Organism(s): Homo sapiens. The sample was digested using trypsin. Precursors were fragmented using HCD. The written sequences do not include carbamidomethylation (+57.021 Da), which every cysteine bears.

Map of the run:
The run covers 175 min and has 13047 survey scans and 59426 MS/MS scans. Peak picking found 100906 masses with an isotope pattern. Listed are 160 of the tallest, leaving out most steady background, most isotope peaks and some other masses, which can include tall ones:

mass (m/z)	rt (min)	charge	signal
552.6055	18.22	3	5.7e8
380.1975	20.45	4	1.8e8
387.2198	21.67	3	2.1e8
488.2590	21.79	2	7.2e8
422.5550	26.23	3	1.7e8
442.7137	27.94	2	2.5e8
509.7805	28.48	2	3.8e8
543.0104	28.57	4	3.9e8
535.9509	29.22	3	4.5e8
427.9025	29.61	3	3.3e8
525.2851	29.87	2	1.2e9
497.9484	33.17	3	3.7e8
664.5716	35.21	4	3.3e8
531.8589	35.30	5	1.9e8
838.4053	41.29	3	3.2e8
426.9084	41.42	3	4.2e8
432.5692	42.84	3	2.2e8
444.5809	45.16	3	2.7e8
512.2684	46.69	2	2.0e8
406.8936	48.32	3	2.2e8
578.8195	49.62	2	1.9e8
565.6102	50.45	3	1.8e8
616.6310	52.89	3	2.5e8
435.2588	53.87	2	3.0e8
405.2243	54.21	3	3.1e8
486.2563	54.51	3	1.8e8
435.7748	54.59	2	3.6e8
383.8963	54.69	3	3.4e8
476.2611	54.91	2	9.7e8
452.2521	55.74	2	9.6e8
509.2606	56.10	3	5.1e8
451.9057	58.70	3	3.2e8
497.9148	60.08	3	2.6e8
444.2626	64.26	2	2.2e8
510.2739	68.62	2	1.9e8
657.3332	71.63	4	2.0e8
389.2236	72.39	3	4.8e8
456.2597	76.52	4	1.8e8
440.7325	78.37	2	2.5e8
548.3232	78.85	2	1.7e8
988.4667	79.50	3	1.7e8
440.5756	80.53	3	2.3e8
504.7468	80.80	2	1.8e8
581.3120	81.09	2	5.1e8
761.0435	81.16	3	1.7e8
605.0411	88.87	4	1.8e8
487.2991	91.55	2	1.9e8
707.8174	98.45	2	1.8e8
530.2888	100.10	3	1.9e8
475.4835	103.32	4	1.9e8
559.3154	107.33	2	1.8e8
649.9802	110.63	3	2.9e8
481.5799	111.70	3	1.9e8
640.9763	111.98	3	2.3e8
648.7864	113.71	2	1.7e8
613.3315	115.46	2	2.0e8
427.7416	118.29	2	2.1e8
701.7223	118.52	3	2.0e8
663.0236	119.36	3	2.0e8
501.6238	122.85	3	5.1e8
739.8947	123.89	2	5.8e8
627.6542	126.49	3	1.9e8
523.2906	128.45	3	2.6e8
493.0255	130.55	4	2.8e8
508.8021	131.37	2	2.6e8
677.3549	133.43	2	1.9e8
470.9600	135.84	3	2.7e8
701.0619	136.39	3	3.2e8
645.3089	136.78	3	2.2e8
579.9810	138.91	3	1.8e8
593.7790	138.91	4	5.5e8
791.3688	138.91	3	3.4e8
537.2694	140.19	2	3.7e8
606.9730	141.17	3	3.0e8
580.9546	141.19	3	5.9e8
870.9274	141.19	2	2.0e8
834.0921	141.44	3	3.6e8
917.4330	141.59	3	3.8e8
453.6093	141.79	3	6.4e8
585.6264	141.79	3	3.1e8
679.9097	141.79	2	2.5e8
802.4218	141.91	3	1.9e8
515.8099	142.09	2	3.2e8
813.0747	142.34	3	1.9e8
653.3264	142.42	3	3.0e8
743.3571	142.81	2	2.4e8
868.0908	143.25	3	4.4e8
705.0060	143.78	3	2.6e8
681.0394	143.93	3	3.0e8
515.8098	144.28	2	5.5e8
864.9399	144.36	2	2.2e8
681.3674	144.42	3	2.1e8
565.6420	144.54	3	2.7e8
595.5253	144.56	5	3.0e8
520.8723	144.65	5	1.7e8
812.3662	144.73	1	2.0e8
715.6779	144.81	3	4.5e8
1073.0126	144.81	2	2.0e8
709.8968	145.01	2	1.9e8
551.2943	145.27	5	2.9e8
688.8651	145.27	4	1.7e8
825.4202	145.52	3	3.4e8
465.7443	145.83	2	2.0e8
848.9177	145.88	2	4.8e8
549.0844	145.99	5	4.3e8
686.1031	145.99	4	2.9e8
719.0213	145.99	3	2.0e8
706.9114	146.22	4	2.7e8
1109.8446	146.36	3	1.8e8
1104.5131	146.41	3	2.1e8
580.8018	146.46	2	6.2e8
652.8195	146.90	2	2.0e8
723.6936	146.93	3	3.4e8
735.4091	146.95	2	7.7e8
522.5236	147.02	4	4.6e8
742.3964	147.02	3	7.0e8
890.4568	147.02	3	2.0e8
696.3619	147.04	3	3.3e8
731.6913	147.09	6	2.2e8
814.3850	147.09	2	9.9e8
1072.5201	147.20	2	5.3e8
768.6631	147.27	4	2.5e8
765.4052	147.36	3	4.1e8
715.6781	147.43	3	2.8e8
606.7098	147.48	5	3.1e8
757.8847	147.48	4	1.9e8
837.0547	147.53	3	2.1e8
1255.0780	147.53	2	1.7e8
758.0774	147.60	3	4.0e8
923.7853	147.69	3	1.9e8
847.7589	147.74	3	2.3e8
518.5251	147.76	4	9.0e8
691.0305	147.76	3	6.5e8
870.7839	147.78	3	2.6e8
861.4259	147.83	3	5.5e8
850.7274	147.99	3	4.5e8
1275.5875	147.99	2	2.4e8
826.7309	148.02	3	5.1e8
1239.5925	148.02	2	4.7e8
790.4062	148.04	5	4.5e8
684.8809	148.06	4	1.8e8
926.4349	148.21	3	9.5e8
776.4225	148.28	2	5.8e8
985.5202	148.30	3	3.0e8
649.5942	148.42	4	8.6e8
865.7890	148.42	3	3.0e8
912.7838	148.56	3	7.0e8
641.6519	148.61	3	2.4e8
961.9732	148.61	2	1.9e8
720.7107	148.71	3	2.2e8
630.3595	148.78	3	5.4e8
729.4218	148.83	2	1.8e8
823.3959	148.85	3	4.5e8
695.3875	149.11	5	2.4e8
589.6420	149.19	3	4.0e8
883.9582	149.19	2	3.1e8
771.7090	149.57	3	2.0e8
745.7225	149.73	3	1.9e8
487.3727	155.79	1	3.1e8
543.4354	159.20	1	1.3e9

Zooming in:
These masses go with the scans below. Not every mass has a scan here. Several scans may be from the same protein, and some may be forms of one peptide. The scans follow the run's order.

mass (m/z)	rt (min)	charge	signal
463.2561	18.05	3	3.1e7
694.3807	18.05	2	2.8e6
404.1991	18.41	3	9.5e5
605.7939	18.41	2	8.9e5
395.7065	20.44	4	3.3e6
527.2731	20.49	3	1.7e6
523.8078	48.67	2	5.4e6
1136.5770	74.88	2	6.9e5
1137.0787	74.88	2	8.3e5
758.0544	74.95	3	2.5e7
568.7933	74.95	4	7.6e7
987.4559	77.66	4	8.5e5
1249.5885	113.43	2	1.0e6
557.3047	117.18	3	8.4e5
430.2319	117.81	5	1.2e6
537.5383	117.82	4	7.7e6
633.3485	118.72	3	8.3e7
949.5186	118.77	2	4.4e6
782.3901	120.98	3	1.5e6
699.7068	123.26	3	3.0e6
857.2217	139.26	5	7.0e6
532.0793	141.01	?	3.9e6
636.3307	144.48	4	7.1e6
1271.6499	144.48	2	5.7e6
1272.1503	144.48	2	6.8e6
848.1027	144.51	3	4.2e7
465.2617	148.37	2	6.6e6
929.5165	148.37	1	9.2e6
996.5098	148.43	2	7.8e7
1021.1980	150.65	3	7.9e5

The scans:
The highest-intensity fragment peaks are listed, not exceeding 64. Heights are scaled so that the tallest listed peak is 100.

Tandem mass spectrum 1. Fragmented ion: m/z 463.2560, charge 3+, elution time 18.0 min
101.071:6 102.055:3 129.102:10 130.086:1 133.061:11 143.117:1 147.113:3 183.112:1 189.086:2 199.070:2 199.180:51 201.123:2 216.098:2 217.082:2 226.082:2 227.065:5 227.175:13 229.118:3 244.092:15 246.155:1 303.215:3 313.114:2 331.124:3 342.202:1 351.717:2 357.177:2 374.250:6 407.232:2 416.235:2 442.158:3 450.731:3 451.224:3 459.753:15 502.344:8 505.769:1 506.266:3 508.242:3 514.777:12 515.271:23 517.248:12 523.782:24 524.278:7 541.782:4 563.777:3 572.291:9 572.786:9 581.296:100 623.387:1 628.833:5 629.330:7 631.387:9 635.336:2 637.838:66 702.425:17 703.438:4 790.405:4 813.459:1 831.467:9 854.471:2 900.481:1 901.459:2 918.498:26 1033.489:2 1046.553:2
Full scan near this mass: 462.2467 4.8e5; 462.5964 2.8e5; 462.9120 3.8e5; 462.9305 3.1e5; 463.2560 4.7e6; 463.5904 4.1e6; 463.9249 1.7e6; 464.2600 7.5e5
Candidate sequences:
1. ILDQSEAEKARK [0.99]
Peaks accounted for: y1 (147.113), y2 (303.215), y3 (374.250), y4 (502.344), y5 (631.387), y6 (702.425), y6^2 (351.717), y7 (831.467), y7^2 (416.235), y8 (918.498), y8^2 (459.753), y9 (1046.553), y9^2 (523.782), y10^2 (581.296), y11^2 (637.838), b2 (227.175), b3 (342.202), y1-18 (129.102), y1-17 (130.086), y7-18 (813.459), y7-18^2 (407.232), y8-18 (900.481), y9-18^2 (514.777), y9-17^2 (515.271), y10-18^2 (572.291), y10-17^2 (572.786), y11-18^2 (628.833), y11-17^2 (629.330), a2 (199.180), internal-SE-28 (189.086), internal-SE-18 (199.070), internal-LD-28 (201.123), internal-QS (216.098), internal-SE (217.082), internal-LD (229.118), internal-DQ (244.092), internal-DQS-18 (313.114), internal-DQS (331.124), internal-LDQ (357.177), imm(Q) (101.071), imm(E) (102.055)

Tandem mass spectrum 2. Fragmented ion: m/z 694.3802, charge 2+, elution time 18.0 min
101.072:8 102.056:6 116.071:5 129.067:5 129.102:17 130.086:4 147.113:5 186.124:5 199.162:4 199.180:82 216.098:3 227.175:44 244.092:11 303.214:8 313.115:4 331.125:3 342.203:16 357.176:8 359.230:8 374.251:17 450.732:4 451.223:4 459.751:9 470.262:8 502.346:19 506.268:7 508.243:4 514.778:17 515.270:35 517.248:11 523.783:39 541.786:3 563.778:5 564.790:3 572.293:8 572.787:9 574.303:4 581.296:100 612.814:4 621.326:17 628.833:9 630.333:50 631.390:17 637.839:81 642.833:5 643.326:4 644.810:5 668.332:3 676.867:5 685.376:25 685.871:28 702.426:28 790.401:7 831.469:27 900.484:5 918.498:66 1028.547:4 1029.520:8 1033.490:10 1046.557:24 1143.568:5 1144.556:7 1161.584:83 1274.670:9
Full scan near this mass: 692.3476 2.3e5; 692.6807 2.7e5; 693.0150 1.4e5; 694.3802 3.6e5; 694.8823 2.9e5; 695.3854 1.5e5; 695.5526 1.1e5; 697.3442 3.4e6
The same neutral mass as scan 1, in a different charge state and at about the same time. Recurring here: scan 1's y6, y7, y8, y8^2, y9, y9^2, y10^2 and y11^2.
Candidate sequences:
1. ILDQSEAEKARK [0.99]
Peaks accounted for: y1 (147.113), y2 (303.214), y3 (374.251), y4 (502.346), y5 (631.390), y6 (702.426), y7 (831.469), y8 (918.498), y8^2 (459.751), y9 (1046.557), y9^2 (523.783), y10 (1161.584), y10^2 (581.296), y11 (1274.670), y11^2 (637.839), b2 (227.175), b3 (342.203), b4 (470.262), b11^2 (621.326), y1-18 (129.102), y1-17 (130.086), y8-18 (900.484), y9-18 (1028.547), y9-18^2 (514.778), y9-17^2 (515.270), y10-18 (1143.568), y10-17 (1144.556), y10-18^2 (572.293), y10-17^2 (572.787), y11-18^2 (628.833), b11-17^2 (612.814), a2 (199.180), p-18^2 (685.376), p-17^2 (685.871), internal-QS (216.098), internal-DQ (244.092), internal-DQS-18 (313.115), internal-DQS (331.125), internal-LDQ (357.176), imm(Q) (101.072), imm(E) (102.056)

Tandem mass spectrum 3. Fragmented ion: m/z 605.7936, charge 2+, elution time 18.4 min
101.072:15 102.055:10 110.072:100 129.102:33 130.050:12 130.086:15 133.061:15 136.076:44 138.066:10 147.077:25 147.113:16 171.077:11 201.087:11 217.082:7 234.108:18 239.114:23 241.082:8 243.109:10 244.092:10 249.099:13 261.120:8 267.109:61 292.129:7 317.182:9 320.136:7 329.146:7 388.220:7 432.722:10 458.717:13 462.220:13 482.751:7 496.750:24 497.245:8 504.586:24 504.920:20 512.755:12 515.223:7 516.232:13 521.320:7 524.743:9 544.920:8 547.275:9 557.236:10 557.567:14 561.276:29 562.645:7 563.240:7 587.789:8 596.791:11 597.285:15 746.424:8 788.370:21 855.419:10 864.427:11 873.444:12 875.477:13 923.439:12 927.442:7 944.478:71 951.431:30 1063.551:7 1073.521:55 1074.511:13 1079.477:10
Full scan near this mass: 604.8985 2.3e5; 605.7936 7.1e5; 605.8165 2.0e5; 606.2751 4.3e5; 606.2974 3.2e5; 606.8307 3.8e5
Candidate sequences:
1. HEAQRLEQEA [0.99]
Peaks accounted for: y7 (873.444), y8 (944.478), y9 (1073.521), b2 (267.109), b7 (864.427), b7^2 (432.722), b8^2 (496.750), b9^2 (561.276), y2-18 (201.087), y3-18 (329.146), y7-18 (855.419), y8-17 (927.442), b2-18 (249.099), b3-18 (320.136), a2 (239.114), p-18^2 (596.791), p-17^2 (597.285), imm(Q) (101.072), imm(E) (102.055), imm(H) (110.072)

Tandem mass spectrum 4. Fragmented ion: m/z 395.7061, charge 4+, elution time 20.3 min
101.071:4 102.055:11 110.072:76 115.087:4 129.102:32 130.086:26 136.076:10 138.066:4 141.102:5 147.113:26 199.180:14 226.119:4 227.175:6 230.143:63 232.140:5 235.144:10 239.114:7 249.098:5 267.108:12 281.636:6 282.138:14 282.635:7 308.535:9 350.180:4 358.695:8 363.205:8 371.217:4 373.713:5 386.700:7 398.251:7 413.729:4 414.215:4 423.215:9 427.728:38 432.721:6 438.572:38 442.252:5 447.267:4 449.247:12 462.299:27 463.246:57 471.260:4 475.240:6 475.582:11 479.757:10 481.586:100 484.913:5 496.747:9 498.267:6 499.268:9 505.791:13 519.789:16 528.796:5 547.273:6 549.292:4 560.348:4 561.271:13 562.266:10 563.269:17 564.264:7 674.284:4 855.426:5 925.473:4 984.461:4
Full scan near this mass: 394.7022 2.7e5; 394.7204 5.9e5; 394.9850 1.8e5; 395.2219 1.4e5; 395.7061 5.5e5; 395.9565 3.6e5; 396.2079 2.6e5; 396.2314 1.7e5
Relative to scan 3, the neutral mass is about 369.22 Da heavier. The peaks in common include scan 3's b2, b7^2, b8^2 and b9^2.
Candidate sequences:
1. HEAQRLEQEARGR [0.99]
Peaks accounted for: y2 (232.140), y3^3 (130.086), y4^2 (230.143), y6^2 (358.695), y7^2 (423.215), y8^2 (479.757), y11^3 (438.572), y12^3 (481.586), b2 (267.108), b7^2 (432.721), b8^2 (496.747), b9^2 (561.271), y3-17 (371.217), y4-17 (442.252), y6-17^2 (350.180), y9-17^2 (549.292), b2-18 (249.098), a2 (239.114), internal-QRL (398.251), imm(Q) (101.071), imm(E) (102.055), imm(H) (110.072)

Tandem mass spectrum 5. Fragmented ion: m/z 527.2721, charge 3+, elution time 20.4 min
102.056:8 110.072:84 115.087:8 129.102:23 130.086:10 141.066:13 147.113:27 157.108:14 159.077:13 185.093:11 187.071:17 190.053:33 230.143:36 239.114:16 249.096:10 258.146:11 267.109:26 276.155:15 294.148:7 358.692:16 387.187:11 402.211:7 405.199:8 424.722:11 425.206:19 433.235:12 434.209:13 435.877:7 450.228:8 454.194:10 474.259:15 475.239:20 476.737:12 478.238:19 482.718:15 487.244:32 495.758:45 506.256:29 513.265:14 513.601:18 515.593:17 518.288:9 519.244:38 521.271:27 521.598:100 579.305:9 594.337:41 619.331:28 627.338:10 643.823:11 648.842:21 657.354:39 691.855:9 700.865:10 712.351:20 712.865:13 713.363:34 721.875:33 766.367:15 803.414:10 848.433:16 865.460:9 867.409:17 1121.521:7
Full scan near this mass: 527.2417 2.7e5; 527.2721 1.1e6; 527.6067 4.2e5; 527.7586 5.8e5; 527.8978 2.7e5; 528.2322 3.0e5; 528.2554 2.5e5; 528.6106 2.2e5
Same neutral mass as scan 4, at another charge and at about the same time. The peaks in common include scan 4's b2, y4^2 and y6^2.
Candidate sequences:
1. HEAQRLEQEARGR [0.90]
Peaks accounted for: y4^2 (230.143), y6^2 (358.692), y11^2 (657.354), y12^2 (721.875), b2 (267.109), b9 (1121.521), y1-18 (157.108), y11-17^2 (648.842), y12-18^2 (712.865), y12-17^2 (713.363), b2-18 (249.096), a2 (239.114), p-18^3 (521.271), p-17^3 (521.598), imm(E) (102.056), imm(H) (110.072)

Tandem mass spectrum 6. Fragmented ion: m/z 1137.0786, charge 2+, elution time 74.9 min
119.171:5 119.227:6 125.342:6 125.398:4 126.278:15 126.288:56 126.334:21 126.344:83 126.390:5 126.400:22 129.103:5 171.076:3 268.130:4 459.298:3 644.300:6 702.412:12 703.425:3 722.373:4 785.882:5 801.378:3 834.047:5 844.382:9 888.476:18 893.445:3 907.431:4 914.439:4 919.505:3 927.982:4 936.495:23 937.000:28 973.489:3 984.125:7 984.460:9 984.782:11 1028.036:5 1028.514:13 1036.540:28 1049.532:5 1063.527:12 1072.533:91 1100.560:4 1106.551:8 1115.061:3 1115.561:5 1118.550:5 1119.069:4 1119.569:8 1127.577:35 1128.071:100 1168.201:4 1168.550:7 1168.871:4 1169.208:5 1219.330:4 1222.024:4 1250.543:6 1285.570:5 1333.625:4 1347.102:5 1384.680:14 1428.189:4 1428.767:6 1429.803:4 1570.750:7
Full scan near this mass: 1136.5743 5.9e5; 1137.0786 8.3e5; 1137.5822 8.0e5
Candidate sequences:
1. AEAESRAEAARIEGEGSVLQAK as its M+1 isotope [0.90]
Peaks accounted for: y4 (459.298), y7 (702.412), y9 (888.476), y14 (1428.767), y18^2 (936.495), y20^2 (1036.540), b6 (644.300), b8 (844.382), b13 (1384.680), b15 (1570.750), b15^2 (785.882), b18^2 (907.431), b21^2 (1063.527), y1-18 (129.103), y18-17^2 (927.982), y20-17^2 (1028.036), p-18^2 (1127.577), p-17^2 (1128.071), y18^2 iso1 (937.000)

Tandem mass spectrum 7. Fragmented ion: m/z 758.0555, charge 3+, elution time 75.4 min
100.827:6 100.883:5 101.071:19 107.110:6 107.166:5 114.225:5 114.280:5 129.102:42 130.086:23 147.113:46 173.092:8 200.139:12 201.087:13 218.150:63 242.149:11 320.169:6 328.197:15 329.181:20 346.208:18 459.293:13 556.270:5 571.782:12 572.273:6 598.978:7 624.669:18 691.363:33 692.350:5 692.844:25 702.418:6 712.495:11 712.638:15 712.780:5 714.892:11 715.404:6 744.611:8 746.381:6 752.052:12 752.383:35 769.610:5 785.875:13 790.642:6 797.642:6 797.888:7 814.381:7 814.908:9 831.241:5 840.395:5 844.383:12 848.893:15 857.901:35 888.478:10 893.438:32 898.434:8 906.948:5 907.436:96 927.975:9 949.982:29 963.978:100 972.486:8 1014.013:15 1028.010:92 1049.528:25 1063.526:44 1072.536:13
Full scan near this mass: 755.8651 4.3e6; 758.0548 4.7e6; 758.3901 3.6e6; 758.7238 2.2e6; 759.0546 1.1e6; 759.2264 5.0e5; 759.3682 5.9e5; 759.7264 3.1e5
Candidate sequences:
1. AEAESRAEAARIEGEGSVLQAK [0.99]
Peaks accounted for: y1 (147.113), y2 (218.150), y3 (346.208), y4 (459.293), y7 (702.418), y9 (888.478), y14^2 (714.892), y20^3 (691.363), b2 (201.087), b8 (844.383), b11^2 (571.782), b13^2 (692.844), b15^2 (785.875), b16^2 (814.381), b17^2 (857.901), b18^2 (907.436), b19^2 (963.978), b20^2 (1028.010), b21^2 (1063.526), y1-18 (129.102), y1-17 (130.086), y2-18 (200.139), y3-18 (328.197), y3-17 (329.181), b17-18^2 (848.893), b18-18^2 (898.434), a2 (173.092), p-18^3 (752.052), p-17^3 (752.383), internal-LQ (242.149), imm(Q) (101.071)

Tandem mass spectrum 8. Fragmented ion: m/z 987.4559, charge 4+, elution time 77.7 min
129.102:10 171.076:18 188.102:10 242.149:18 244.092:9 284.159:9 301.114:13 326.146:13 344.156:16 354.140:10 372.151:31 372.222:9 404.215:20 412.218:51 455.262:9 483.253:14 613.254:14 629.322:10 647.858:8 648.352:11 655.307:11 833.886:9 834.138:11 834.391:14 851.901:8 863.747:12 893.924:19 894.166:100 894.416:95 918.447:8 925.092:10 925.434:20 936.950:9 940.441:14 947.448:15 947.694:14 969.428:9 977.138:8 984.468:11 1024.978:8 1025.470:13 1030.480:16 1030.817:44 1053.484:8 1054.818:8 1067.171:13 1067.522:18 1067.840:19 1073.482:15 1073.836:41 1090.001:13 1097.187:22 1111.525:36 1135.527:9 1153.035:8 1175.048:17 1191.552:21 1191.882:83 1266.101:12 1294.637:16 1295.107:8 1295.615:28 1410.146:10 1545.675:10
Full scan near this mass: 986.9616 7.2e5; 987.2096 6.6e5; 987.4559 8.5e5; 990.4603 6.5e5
Candidate sequences: unassigned

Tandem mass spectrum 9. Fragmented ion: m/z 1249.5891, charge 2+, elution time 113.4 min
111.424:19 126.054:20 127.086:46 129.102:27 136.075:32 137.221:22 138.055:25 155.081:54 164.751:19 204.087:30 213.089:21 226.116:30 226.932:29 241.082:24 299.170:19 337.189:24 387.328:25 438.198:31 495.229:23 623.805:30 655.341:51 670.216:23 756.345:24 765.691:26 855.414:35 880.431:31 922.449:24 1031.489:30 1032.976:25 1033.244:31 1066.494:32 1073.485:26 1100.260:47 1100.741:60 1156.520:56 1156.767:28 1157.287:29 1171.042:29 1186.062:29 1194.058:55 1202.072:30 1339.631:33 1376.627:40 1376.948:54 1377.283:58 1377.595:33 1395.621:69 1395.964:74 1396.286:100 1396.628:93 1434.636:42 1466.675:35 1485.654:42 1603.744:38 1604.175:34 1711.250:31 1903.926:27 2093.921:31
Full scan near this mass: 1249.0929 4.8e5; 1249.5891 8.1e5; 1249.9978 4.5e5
Candidate sequences:
1. YQELLDDNQAPFFLFTCAM[+15.9949]R as its M+3 isotope [0.30]
2. LAAMECAFPKEFANRCLSPER as its M+1 isotope [0.15]
3. YQELLDDNQAP[+15.9949]FFLFTCAMR as its M+3 isotope [0.10]
4. something else [0.45]
Fragments explained for the leading candidate: y11 (1376.627), b12 (1434.636), imm(Y) (136.075)

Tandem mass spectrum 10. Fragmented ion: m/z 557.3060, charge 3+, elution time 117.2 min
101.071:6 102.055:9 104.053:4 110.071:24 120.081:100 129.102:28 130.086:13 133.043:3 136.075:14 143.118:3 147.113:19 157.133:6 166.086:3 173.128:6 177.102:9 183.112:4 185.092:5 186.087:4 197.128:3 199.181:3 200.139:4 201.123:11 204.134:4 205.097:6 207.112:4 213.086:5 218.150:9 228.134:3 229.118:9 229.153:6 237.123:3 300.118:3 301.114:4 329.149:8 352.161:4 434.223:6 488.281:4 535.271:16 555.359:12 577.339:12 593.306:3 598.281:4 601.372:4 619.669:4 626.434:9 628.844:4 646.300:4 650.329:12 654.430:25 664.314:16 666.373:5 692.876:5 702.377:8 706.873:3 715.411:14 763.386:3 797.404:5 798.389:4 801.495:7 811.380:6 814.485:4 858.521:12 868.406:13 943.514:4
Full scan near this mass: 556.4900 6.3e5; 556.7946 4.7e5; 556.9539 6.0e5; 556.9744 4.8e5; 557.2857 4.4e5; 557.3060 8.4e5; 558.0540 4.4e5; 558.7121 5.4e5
Candidate sequences:
1. IIRTAVFGFETSEAK as its M+1 isotope [0.99]
Peaks accounted for: y1 (147.113), y2 (218.150), y4 (434.223), y5 (535.271), y6 (664.314), y7 (811.380), y8 (868.406), b5 (555.359), b6 (654.430), b7 (801.495), b8 (858.521), y1-18 (129.102), y1-17 (130.086), y2-18 (200.139), y2-17 (201.123), y6-18 (646.300), a2 (199.181), a6 (626.434), internal-FG-28 (177.102), internal-FG (205.097), imm(E) (102.055), imm(F) (120.081)

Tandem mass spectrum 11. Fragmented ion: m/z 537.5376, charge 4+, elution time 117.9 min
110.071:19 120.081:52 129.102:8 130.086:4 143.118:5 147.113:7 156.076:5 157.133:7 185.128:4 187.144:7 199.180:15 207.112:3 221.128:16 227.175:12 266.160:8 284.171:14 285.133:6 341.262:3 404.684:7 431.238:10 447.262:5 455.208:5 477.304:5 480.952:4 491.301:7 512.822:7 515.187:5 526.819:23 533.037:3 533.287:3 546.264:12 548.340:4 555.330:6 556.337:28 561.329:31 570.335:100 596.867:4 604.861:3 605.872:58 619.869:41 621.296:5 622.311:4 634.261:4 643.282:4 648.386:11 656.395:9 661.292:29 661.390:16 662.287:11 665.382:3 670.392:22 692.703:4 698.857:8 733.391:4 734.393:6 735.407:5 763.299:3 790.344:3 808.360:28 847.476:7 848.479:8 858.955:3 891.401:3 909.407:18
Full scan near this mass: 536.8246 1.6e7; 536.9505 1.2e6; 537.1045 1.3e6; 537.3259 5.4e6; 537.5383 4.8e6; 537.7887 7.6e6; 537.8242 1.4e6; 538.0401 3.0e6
Candidate sequences:
1. AIASRVRGAVASVTFDDFHK [0.99]
Peaks accounted for: y1 (147.113), y2 (284.171), y3 (431.238), y4 (546.264), y5 (661.292), y6 (808.360), y6^2 (404.684), y7 (909.407), y7^2 (455.208), y19^3 (692.703), b2 (185.128), b10^2 (491.301), b11^2 (526.819), b12^2 (570.335), b13^2 (619.869), b14^2 (670.392), b14^3 (447.262), b17^2 (858.955), y1-18 (129.102), y1-17 (130.086), y2-18 (266.160), y5-18 (643.282), y6-18 (790.344), y7-18 (891.401), b12-18^2 (561.329), b14-18^2 (661.390), b15-17^2 (735.407), a2 (157.133), p-18^4 (533.037), p-17^4 (533.287), internal-FH (285.133), internal-DDFH (515.187), imm(H) (110.071), imm(F) (120.081)

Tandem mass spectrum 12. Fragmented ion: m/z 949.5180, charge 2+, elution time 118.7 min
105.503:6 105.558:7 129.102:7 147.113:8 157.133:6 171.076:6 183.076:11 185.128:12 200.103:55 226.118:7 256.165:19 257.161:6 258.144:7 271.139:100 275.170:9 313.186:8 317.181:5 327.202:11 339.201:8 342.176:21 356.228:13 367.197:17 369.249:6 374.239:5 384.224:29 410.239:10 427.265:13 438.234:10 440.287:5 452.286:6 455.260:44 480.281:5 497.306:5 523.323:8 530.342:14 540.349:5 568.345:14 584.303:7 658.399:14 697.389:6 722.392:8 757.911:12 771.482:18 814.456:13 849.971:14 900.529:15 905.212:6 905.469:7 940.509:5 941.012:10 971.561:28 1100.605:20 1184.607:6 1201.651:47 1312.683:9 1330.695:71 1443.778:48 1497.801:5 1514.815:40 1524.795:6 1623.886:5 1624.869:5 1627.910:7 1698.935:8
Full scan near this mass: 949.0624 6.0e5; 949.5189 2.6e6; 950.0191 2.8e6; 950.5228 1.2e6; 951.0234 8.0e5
Candidate sequences:
1. AQALAIETEAELQRVQK [0.99]
Peaks accounted for: y1 (147.113), y2 (275.170), y3 (374.239), y4 (530.342), y5 (658.399), y6 (771.482), y7 (900.529), y8 (971.561), y9 (1100.605), y10 (1201.651), y11 (1330.695), y12 (1443.778), y12^2 (722.392), y13 (1514.815), y13^2 (757.911), y14 (1627.910), y14^2 (814.456), y15 (1698.935), y15^2 (849.971), b2 (200.103), b3 (271.139), b4 (384.224), b5 (455.260), b6 (568.345), b7 (697.389), b14 (1524.795), y1-18 (129.102), y2-18 (257.161), y2-17 (258.144), y3-18 (356.228), y11-18 (1312.683), y13-17 (1497.801), b2-17 (183.076), b4-17 (367.197), b5-17 (438.234), a5 (427.265), a6 (540.349), p-18^2 (940.509), p-17^2 (941.012), internal-AL-28 (157.133), internal-AL (185.128), internal-ALA (256.165), internal-QAL (313.186), internal-ALAI (369.249)

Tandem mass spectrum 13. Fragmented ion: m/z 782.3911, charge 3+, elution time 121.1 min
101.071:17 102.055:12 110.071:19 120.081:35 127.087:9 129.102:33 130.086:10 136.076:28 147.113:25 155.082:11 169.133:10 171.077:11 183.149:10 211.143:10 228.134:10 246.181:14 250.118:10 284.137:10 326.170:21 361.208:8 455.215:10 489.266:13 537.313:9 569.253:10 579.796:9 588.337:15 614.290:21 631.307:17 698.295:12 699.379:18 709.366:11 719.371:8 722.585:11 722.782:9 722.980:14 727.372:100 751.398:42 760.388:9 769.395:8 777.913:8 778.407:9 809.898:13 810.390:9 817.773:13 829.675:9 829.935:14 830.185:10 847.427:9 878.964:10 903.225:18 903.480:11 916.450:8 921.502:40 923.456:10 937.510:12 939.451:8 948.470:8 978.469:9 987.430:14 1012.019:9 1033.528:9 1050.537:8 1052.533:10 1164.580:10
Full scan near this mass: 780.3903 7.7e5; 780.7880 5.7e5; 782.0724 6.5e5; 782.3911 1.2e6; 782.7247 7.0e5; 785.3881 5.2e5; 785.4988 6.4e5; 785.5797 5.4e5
Candidate sequences:
1. EERQAIPLDENEGIYVQDVK [0.99]
Peaks accounted for: y1 (147.113), y2 (246.181), y3 (361.208), y4 (489.266), y5 (588.337), y6 (751.398), y8 (921.502), y9 (1050.537), y10 (1164.580), y14^2 (809.898), b5 (614.290), b6 (727.372), b8 (937.510), b9 (1052.533), y1-18 (129.102), y1-17 (130.086), y9-17 (1033.528), b6-18 (709.366), a1 (102.055), a6 (699.379), internal-IP-28 (183.149), internal-IP (211.143), internal-VQ (228.134), internal-PLD (326.170), internal-PLDE (455.215), internal-PLDEN (569.253), internal-PLDENE (698.295), imm(Q) (101.071), imm(Y) (136.076)

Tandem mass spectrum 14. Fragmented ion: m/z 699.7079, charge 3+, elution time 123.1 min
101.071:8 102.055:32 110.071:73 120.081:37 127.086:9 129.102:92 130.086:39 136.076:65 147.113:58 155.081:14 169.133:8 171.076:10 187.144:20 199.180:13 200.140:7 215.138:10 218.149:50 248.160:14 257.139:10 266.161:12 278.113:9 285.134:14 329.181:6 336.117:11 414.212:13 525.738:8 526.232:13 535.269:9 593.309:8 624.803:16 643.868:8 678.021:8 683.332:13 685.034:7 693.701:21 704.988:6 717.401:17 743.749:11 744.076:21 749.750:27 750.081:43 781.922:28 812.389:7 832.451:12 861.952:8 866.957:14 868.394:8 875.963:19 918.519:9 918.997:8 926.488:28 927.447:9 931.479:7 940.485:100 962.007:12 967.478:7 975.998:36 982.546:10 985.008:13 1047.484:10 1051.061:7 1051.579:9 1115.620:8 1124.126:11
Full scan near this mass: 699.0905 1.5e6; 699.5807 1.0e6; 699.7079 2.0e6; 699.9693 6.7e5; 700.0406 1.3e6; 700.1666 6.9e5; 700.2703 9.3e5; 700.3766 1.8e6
Candidate sequences:
1. NSARIIRTAVFGFETSEAK [0.90]
Peaks accounted for: y1 (147.113), y2 (218.149), y5 (535.269), y8 (868.394), b12^2 (643.868), b13^2 (717.401), b14^2 (781.922), b15^2 (832.451), b16^2 (875.963), b17^2 (940.485), b18^2 (975.998), y1-18 (129.102), y1-17 (130.086), y2-18 (200.140), y3-18 (329.181), b16-18^2 (866.957), b17-18^2 (931.479), b18-17^2 (967.478), p-18^3 (693.701), imm(E) (102.055), imm(F) (120.081)

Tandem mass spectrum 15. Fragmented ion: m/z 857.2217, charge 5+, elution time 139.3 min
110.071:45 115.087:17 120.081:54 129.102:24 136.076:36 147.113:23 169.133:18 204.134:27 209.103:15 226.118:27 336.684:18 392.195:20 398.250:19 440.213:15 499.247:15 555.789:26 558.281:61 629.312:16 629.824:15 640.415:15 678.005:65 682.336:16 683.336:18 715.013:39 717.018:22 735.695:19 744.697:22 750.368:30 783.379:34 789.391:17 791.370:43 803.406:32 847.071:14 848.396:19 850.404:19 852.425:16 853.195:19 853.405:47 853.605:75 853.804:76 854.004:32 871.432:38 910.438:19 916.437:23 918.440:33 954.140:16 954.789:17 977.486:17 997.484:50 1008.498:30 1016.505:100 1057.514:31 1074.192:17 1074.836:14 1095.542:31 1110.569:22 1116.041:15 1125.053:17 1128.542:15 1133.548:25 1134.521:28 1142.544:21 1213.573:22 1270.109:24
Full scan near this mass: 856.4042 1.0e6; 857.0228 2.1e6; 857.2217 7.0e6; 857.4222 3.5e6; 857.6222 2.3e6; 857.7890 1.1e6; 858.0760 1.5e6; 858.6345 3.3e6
Candidate sequences:
1. RLQCPQVDLFYLHAPDHGTPVEETLHACQRLHQEGK as its M+2 isotope [0.99]
Peaks accounted for: y1 (147.113), y2 (204.134), y11^2 (682.336), y13^2 (789.391), y15^2 (918.440), y17^2 (1016.505), y17^3 (678.005), y19^2 (1095.542), y22^2 (1270.109), y22^3 (847.071), y24^3 (916.437), y25^3 (954.140), y26^3 (1008.498), y27^3 (1057.514), y29^3 (1133.548), b3 (398.250), b4 (558.281), b6^2 (392.195), b8 (997.484), b8^2 (499.247), b9 (1110.569), b9^2 (555.789), b16^2 (977.486), b19^2 (1125.053), b19^3 (750.368), y1-18 (129.102), b19-18^2 (1116.041), p-17^5 (853.405), internal-HA (209.103), internal-PQ (226.118), internal-PQVD (440.213), imm(H) (110.071), imm(F) (120.081), imm(Y) (136.076), p-17^5 iso1 (853.605), p-17^5 iso2 (853.804), p-17^5 iso3 (854.004)

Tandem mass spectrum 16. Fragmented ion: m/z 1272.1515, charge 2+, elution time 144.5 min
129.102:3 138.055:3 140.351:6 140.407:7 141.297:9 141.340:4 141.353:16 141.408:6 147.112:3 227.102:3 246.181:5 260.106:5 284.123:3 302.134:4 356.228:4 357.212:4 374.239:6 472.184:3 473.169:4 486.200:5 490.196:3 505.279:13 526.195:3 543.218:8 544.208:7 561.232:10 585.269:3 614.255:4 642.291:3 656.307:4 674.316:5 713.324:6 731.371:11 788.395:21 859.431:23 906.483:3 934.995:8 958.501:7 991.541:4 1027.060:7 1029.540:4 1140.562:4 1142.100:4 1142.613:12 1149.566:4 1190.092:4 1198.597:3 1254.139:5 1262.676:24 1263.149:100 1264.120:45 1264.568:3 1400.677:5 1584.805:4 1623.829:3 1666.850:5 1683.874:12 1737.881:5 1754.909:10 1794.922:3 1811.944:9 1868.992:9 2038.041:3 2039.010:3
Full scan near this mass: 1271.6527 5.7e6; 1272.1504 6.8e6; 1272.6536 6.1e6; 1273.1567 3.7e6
Candidate sequences:
1. QMTEAIGPSTIRDLAVAGPEMQVK as its M+1 isotope [0.99]
Peaks accounted for: y1 (147.112), y2 (246.181), y3 (374.239), y4 (505.279), y6 (731.371), y7 (788.395), y8 (859.431), y9 (958.501), y10 (1029.540), y11 (1142.613), y18 (1868.992), y18^2 (934.995), y19^2 (991.541), y20^2 (1027.060), y22^2 (1142.100), b2 (260.106), b4 (490.196), b5 (561.232), b6 (674.316), b13 (1400.677), b15 (1584.805), b16 (1683.874), b17 (1754.909), b18 (1811.944), b20 (2038.041), b23^2 (1198.597), y1-18 (129.102), y3-18 (356.228), y3-17 (357.212), b4-18 (472.184), b4-17 (473.169), b5-18 (543.218), b5-17 (544.208), b6-18 (656.307), b7-18 (713.324), b16-17 (1666.850), b17-17 (1737.881), b22-17^2 (1140.562), b23-17^2 (1190.092), p-17^2 (1263.149), internal-PE (227.102), internal-GPE (284.123), internal-TEA (302.134), internal-PEMQ (486.200), internal-PEMQV (585.269)

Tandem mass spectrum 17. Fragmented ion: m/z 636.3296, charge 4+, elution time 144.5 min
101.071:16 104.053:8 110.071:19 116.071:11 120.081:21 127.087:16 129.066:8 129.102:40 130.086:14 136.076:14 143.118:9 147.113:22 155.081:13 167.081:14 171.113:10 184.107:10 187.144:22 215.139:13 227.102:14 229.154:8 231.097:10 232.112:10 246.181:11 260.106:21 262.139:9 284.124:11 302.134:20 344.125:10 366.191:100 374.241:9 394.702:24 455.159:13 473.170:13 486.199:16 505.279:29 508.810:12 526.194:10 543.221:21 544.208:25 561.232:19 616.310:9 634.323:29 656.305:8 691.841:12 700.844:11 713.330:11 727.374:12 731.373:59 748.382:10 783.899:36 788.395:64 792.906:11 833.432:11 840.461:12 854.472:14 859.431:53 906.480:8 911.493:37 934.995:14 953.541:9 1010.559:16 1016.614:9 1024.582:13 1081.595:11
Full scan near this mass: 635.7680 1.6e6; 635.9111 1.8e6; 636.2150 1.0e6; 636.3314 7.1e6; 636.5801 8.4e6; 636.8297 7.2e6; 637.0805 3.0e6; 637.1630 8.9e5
Candidate sequences:
1. QMTEAIGPSTIRDLAVAGPEMQVK [0.99]
Peaks accounted for: y1 (147.113), y2 (246.181), y3 (374.241), y4 (505.279), y5 (634.323), y6 (731.373), y6^2 (366.191), y7 (788.395), y7^2 (394.702), y8 (859.431), y18^2 (934.995), b2 (260.106), b5 (561.232), b13^2 (700.844), b15^2 (792.906), y1-18 (129.102), y1-17 (130.086), y2-17 (229.154), y5-18 (616.310), b3-17 (344.125), b4-17 (473.170), b5-18 (543.221), b5-17 (544.208), b6-18 (656.305), b7-18 (713.330), b13-18^2 (691.841), b14-18^2 (748.382), b15-18^2 (783.899), b16-18^2 (833.432), a1 (101.071), a2 (232.112), internal-GP-28 (127.087), internal-AG (129.066), internal-IG-28 (143.118), internal-GP (155.081), internal-IG (171.113), internal-TI-28 (187.144), internal-TI (215.139), internal-PE (227.102), internal-TE (231.097), internal-GPE (284.124), internal-TEA (302.134), internal-PEMQ (486.199), imm(M) (104.053)

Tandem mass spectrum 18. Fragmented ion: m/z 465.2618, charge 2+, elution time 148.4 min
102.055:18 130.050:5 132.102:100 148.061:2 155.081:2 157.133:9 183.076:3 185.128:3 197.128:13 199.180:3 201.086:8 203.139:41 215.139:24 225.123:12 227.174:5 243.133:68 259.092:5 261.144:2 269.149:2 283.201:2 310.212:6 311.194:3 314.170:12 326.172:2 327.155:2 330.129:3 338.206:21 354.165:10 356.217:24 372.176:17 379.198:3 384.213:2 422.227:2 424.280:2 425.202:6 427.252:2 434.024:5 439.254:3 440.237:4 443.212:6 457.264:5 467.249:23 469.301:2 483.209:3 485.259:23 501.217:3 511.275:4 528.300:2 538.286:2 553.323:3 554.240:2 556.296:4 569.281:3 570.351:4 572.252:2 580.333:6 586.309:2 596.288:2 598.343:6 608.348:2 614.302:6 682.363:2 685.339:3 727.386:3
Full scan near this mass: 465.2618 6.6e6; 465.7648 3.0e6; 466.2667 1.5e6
Candidate sequences:
1. ELLELEAL [0.99]
Peaks accounted for: y1 (132.102), y2 (203.139), b2 (243.133), b3 (356.217), b4 (485.259), b5 (598.343), b6 (727.386), y2-18 (185.128), y3-18 (314.170), y4-18 (427.252), y5-18 (556.296), b2-18 (225.123), b3-18 (338.206), b4-18 (467.249), b5-18 (580.333), a1 (102.055), a2 (215.139), a4 (457.264), a5 (570.351), internal-EA-18 (183.076), internal-LL-28 (199.180), internal-EA (201.086), internal-LL (227.174), internal-ELE-18 (354.165), internal-ELE (372.176), internal-ELEA (443.212), internal-LLEL (469.301)

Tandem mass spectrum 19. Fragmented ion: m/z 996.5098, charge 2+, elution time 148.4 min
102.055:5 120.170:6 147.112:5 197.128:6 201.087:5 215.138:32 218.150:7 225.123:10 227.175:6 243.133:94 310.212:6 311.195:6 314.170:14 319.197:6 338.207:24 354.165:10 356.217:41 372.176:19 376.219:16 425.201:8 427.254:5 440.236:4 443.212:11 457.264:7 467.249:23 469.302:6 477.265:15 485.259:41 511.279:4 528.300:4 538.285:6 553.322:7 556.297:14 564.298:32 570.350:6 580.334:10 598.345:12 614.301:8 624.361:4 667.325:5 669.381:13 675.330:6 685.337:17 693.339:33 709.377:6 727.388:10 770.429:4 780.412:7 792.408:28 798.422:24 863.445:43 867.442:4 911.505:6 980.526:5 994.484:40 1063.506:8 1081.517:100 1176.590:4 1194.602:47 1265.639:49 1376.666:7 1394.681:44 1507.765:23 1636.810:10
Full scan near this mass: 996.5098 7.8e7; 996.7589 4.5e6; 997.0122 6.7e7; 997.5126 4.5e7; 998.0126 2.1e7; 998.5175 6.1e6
Against scan 18, this peptide measures about 1062.50 Da heavier. Recurring here: scan 18's b2, b3, b4, b5 and b6. Moved by the same mass: scan 18's y1 to 1194.602 (y12 here), y2 to 1265.639 (y13 here).
Candidate sequences:
1. ELLELEALSMAVESTGTAK [0.99]
Peaks accounted for: y1 (147.112), y2 (218.150), y3 (319.197), y4 (376.219), y5 (477.265), y6 (564.298), y7 (693.339), y8 (792.408), y9 (863.445), y10 (994.484), y11 (1081.517), y12 (1194.602), y13 (1265.639), y14 (1394.681), y15 (1507.765), y16 (1636.810), b2 (243.133), b3 (356.217), b4 (485.259), b5 (598.345), b6 (727.388), b7 (798.422), b8 (911.505), y7-18 (675.330), y11-18 (1063.506), y12-18 (1176.590), y14-18 (1376.666), b2-18 (225.123), b3-18 (338.207), b4-18 (467.249), b5-18 (580.334), b6-18 (709.377), b7-18 (780.412), b9-18 (980.526), a1 (102.055), a2 (215.138), a4 (457.264), a5 (570.350), a7 (770.429), internal-EA (201.087), internal-LL (227.175), internal-LEA (314.170), internal-ELE-18 (354.165), internal-ELE (372.176), internal-LEAL (427.254), internal-ELEA (443.212), internal-LLEL (469.302)

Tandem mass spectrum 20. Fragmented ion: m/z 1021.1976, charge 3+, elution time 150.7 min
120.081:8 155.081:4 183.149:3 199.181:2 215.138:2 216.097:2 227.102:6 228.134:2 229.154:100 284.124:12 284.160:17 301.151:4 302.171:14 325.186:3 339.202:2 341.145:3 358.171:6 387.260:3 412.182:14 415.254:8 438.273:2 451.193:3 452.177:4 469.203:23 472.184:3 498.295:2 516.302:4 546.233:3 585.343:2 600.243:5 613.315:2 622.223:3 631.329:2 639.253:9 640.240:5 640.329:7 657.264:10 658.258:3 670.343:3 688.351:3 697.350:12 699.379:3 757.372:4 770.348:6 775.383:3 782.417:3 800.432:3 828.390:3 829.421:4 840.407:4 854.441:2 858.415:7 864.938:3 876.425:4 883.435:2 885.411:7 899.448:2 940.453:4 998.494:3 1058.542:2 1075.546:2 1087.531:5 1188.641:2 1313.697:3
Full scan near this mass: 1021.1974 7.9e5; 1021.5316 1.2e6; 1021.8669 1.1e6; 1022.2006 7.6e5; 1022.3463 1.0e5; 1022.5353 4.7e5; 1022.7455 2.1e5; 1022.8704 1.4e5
Candidate sequences:
1. STLITDGSTPINLFNTAFGLLGMGPEGQPL [0.90]
Peaks accounted for: y2 (229.154), y6 (640.329), y7 (697.350), y8 (828.390), y9 (885.411), y10 (998.494), b3 (302.171), b4 (415.254), b5 (516.302), b6 (631.329), b7 (688.351), b8 (775.383), b9 (876.425), b13 (1313.697), y3-18 (339.202), b3-18 (284.160), b5-18 (498.295), b6-18 (613.315), b7-18 (670.343), b8-18 (757.372), b9-18 (858.415), a4 (387.260), internal-GP (155.081), internal-TL (215.138), internal-NT (216.097), internal-PE (227.102), internal-IN (228.134), internal-GPE (284.124), internal-PIN (325.186), internal-GPEG (341.145), internal-PEGQ (412.182), internal-PINL (438.273), internal-PINLF (585.343), internal-PINLFN (699.379), imm(F) (120.081)

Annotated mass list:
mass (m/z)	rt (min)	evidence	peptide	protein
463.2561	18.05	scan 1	ILDQSEAEKARK	MVP
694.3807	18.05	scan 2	ILDQSEAEKARK	MVP
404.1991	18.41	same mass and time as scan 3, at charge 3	HEAQRLEQEA	MVP
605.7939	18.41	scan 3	HEAQRLEQEA	MVP
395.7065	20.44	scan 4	HEAQRLEQEARGR	MVP
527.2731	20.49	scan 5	HEAQRLEQEARGR	MVP
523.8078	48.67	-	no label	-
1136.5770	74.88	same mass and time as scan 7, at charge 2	AEAESRAEAARIEGEGSVLQAK	MVP
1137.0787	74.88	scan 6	AEAESRAEAARIEGEGSVLQAK as its M+1 isotope	MVP
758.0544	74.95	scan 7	AEAESRAEAARIEGEGSVLQAK	MVP
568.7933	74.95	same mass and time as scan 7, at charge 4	AEAESRAEAARIEGEGSVLQAK	MVP
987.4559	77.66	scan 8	no label	-
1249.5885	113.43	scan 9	YQELLDDNQAPFFLFTCAM[+15.9949]R as its M+3 isotope (only a guess)	ABCC5, if the peptide is right
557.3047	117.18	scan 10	IIRTAVFGFETSEAK as its M+1 isotope	MVP
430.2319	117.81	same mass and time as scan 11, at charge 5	AIASRVRGAVASVTFDDFHK	MVP
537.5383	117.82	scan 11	AIASRVRGAVASVTFDDFHK	MVP
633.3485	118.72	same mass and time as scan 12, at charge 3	AQALAIETEAELQRVQK	MVP
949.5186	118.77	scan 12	AQALAIETEAELQRVQK	MVP
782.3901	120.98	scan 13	EERQAIPLDENEGIYVQDVK	MVP
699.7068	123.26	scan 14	NSARIIRTAVFGFETSEAK	MVP
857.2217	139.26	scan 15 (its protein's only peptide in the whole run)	RLQCPQVDLFYLHAPDHGTPVEETLHACQRLHQEGK as its M+2 isotope	AKR7A2 (rests on one peptide)
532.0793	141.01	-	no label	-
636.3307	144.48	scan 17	QMTEAIGPSTIRDLAVAGPEMQVK	MVP
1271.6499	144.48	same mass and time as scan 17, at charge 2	QMTEAIGPSTIRDLAVAGPEMQVK	MVP
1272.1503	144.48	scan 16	QMTEAIGPSTIRDLAVAGPEMQVK as its M+1 isotope	MVP
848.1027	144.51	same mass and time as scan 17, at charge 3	QMTEAIGPSTIRDLAVAGPEMQVK	MVP
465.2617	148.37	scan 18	ELLELEAL	MVP
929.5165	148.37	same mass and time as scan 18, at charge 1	ELLELEAL	MVP
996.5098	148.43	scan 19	ELLELEALSMAVESTGTAK	MVP
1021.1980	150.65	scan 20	STLITDGSTPINLFNTAFGLLGMGPEGQPL	MVP

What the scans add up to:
- Scans 1, 2, 3, 4, 5, 6, 7, 10, 11, 12, 13, 14, 16, 17, 18, 19 and 20: 13 peptides of Major vault protein (MVP, Q14764). These scans cover residues 375-394, 574-612, 675-687, 693-745, 748-764, 797-820 and 829-858 of its 893 residues.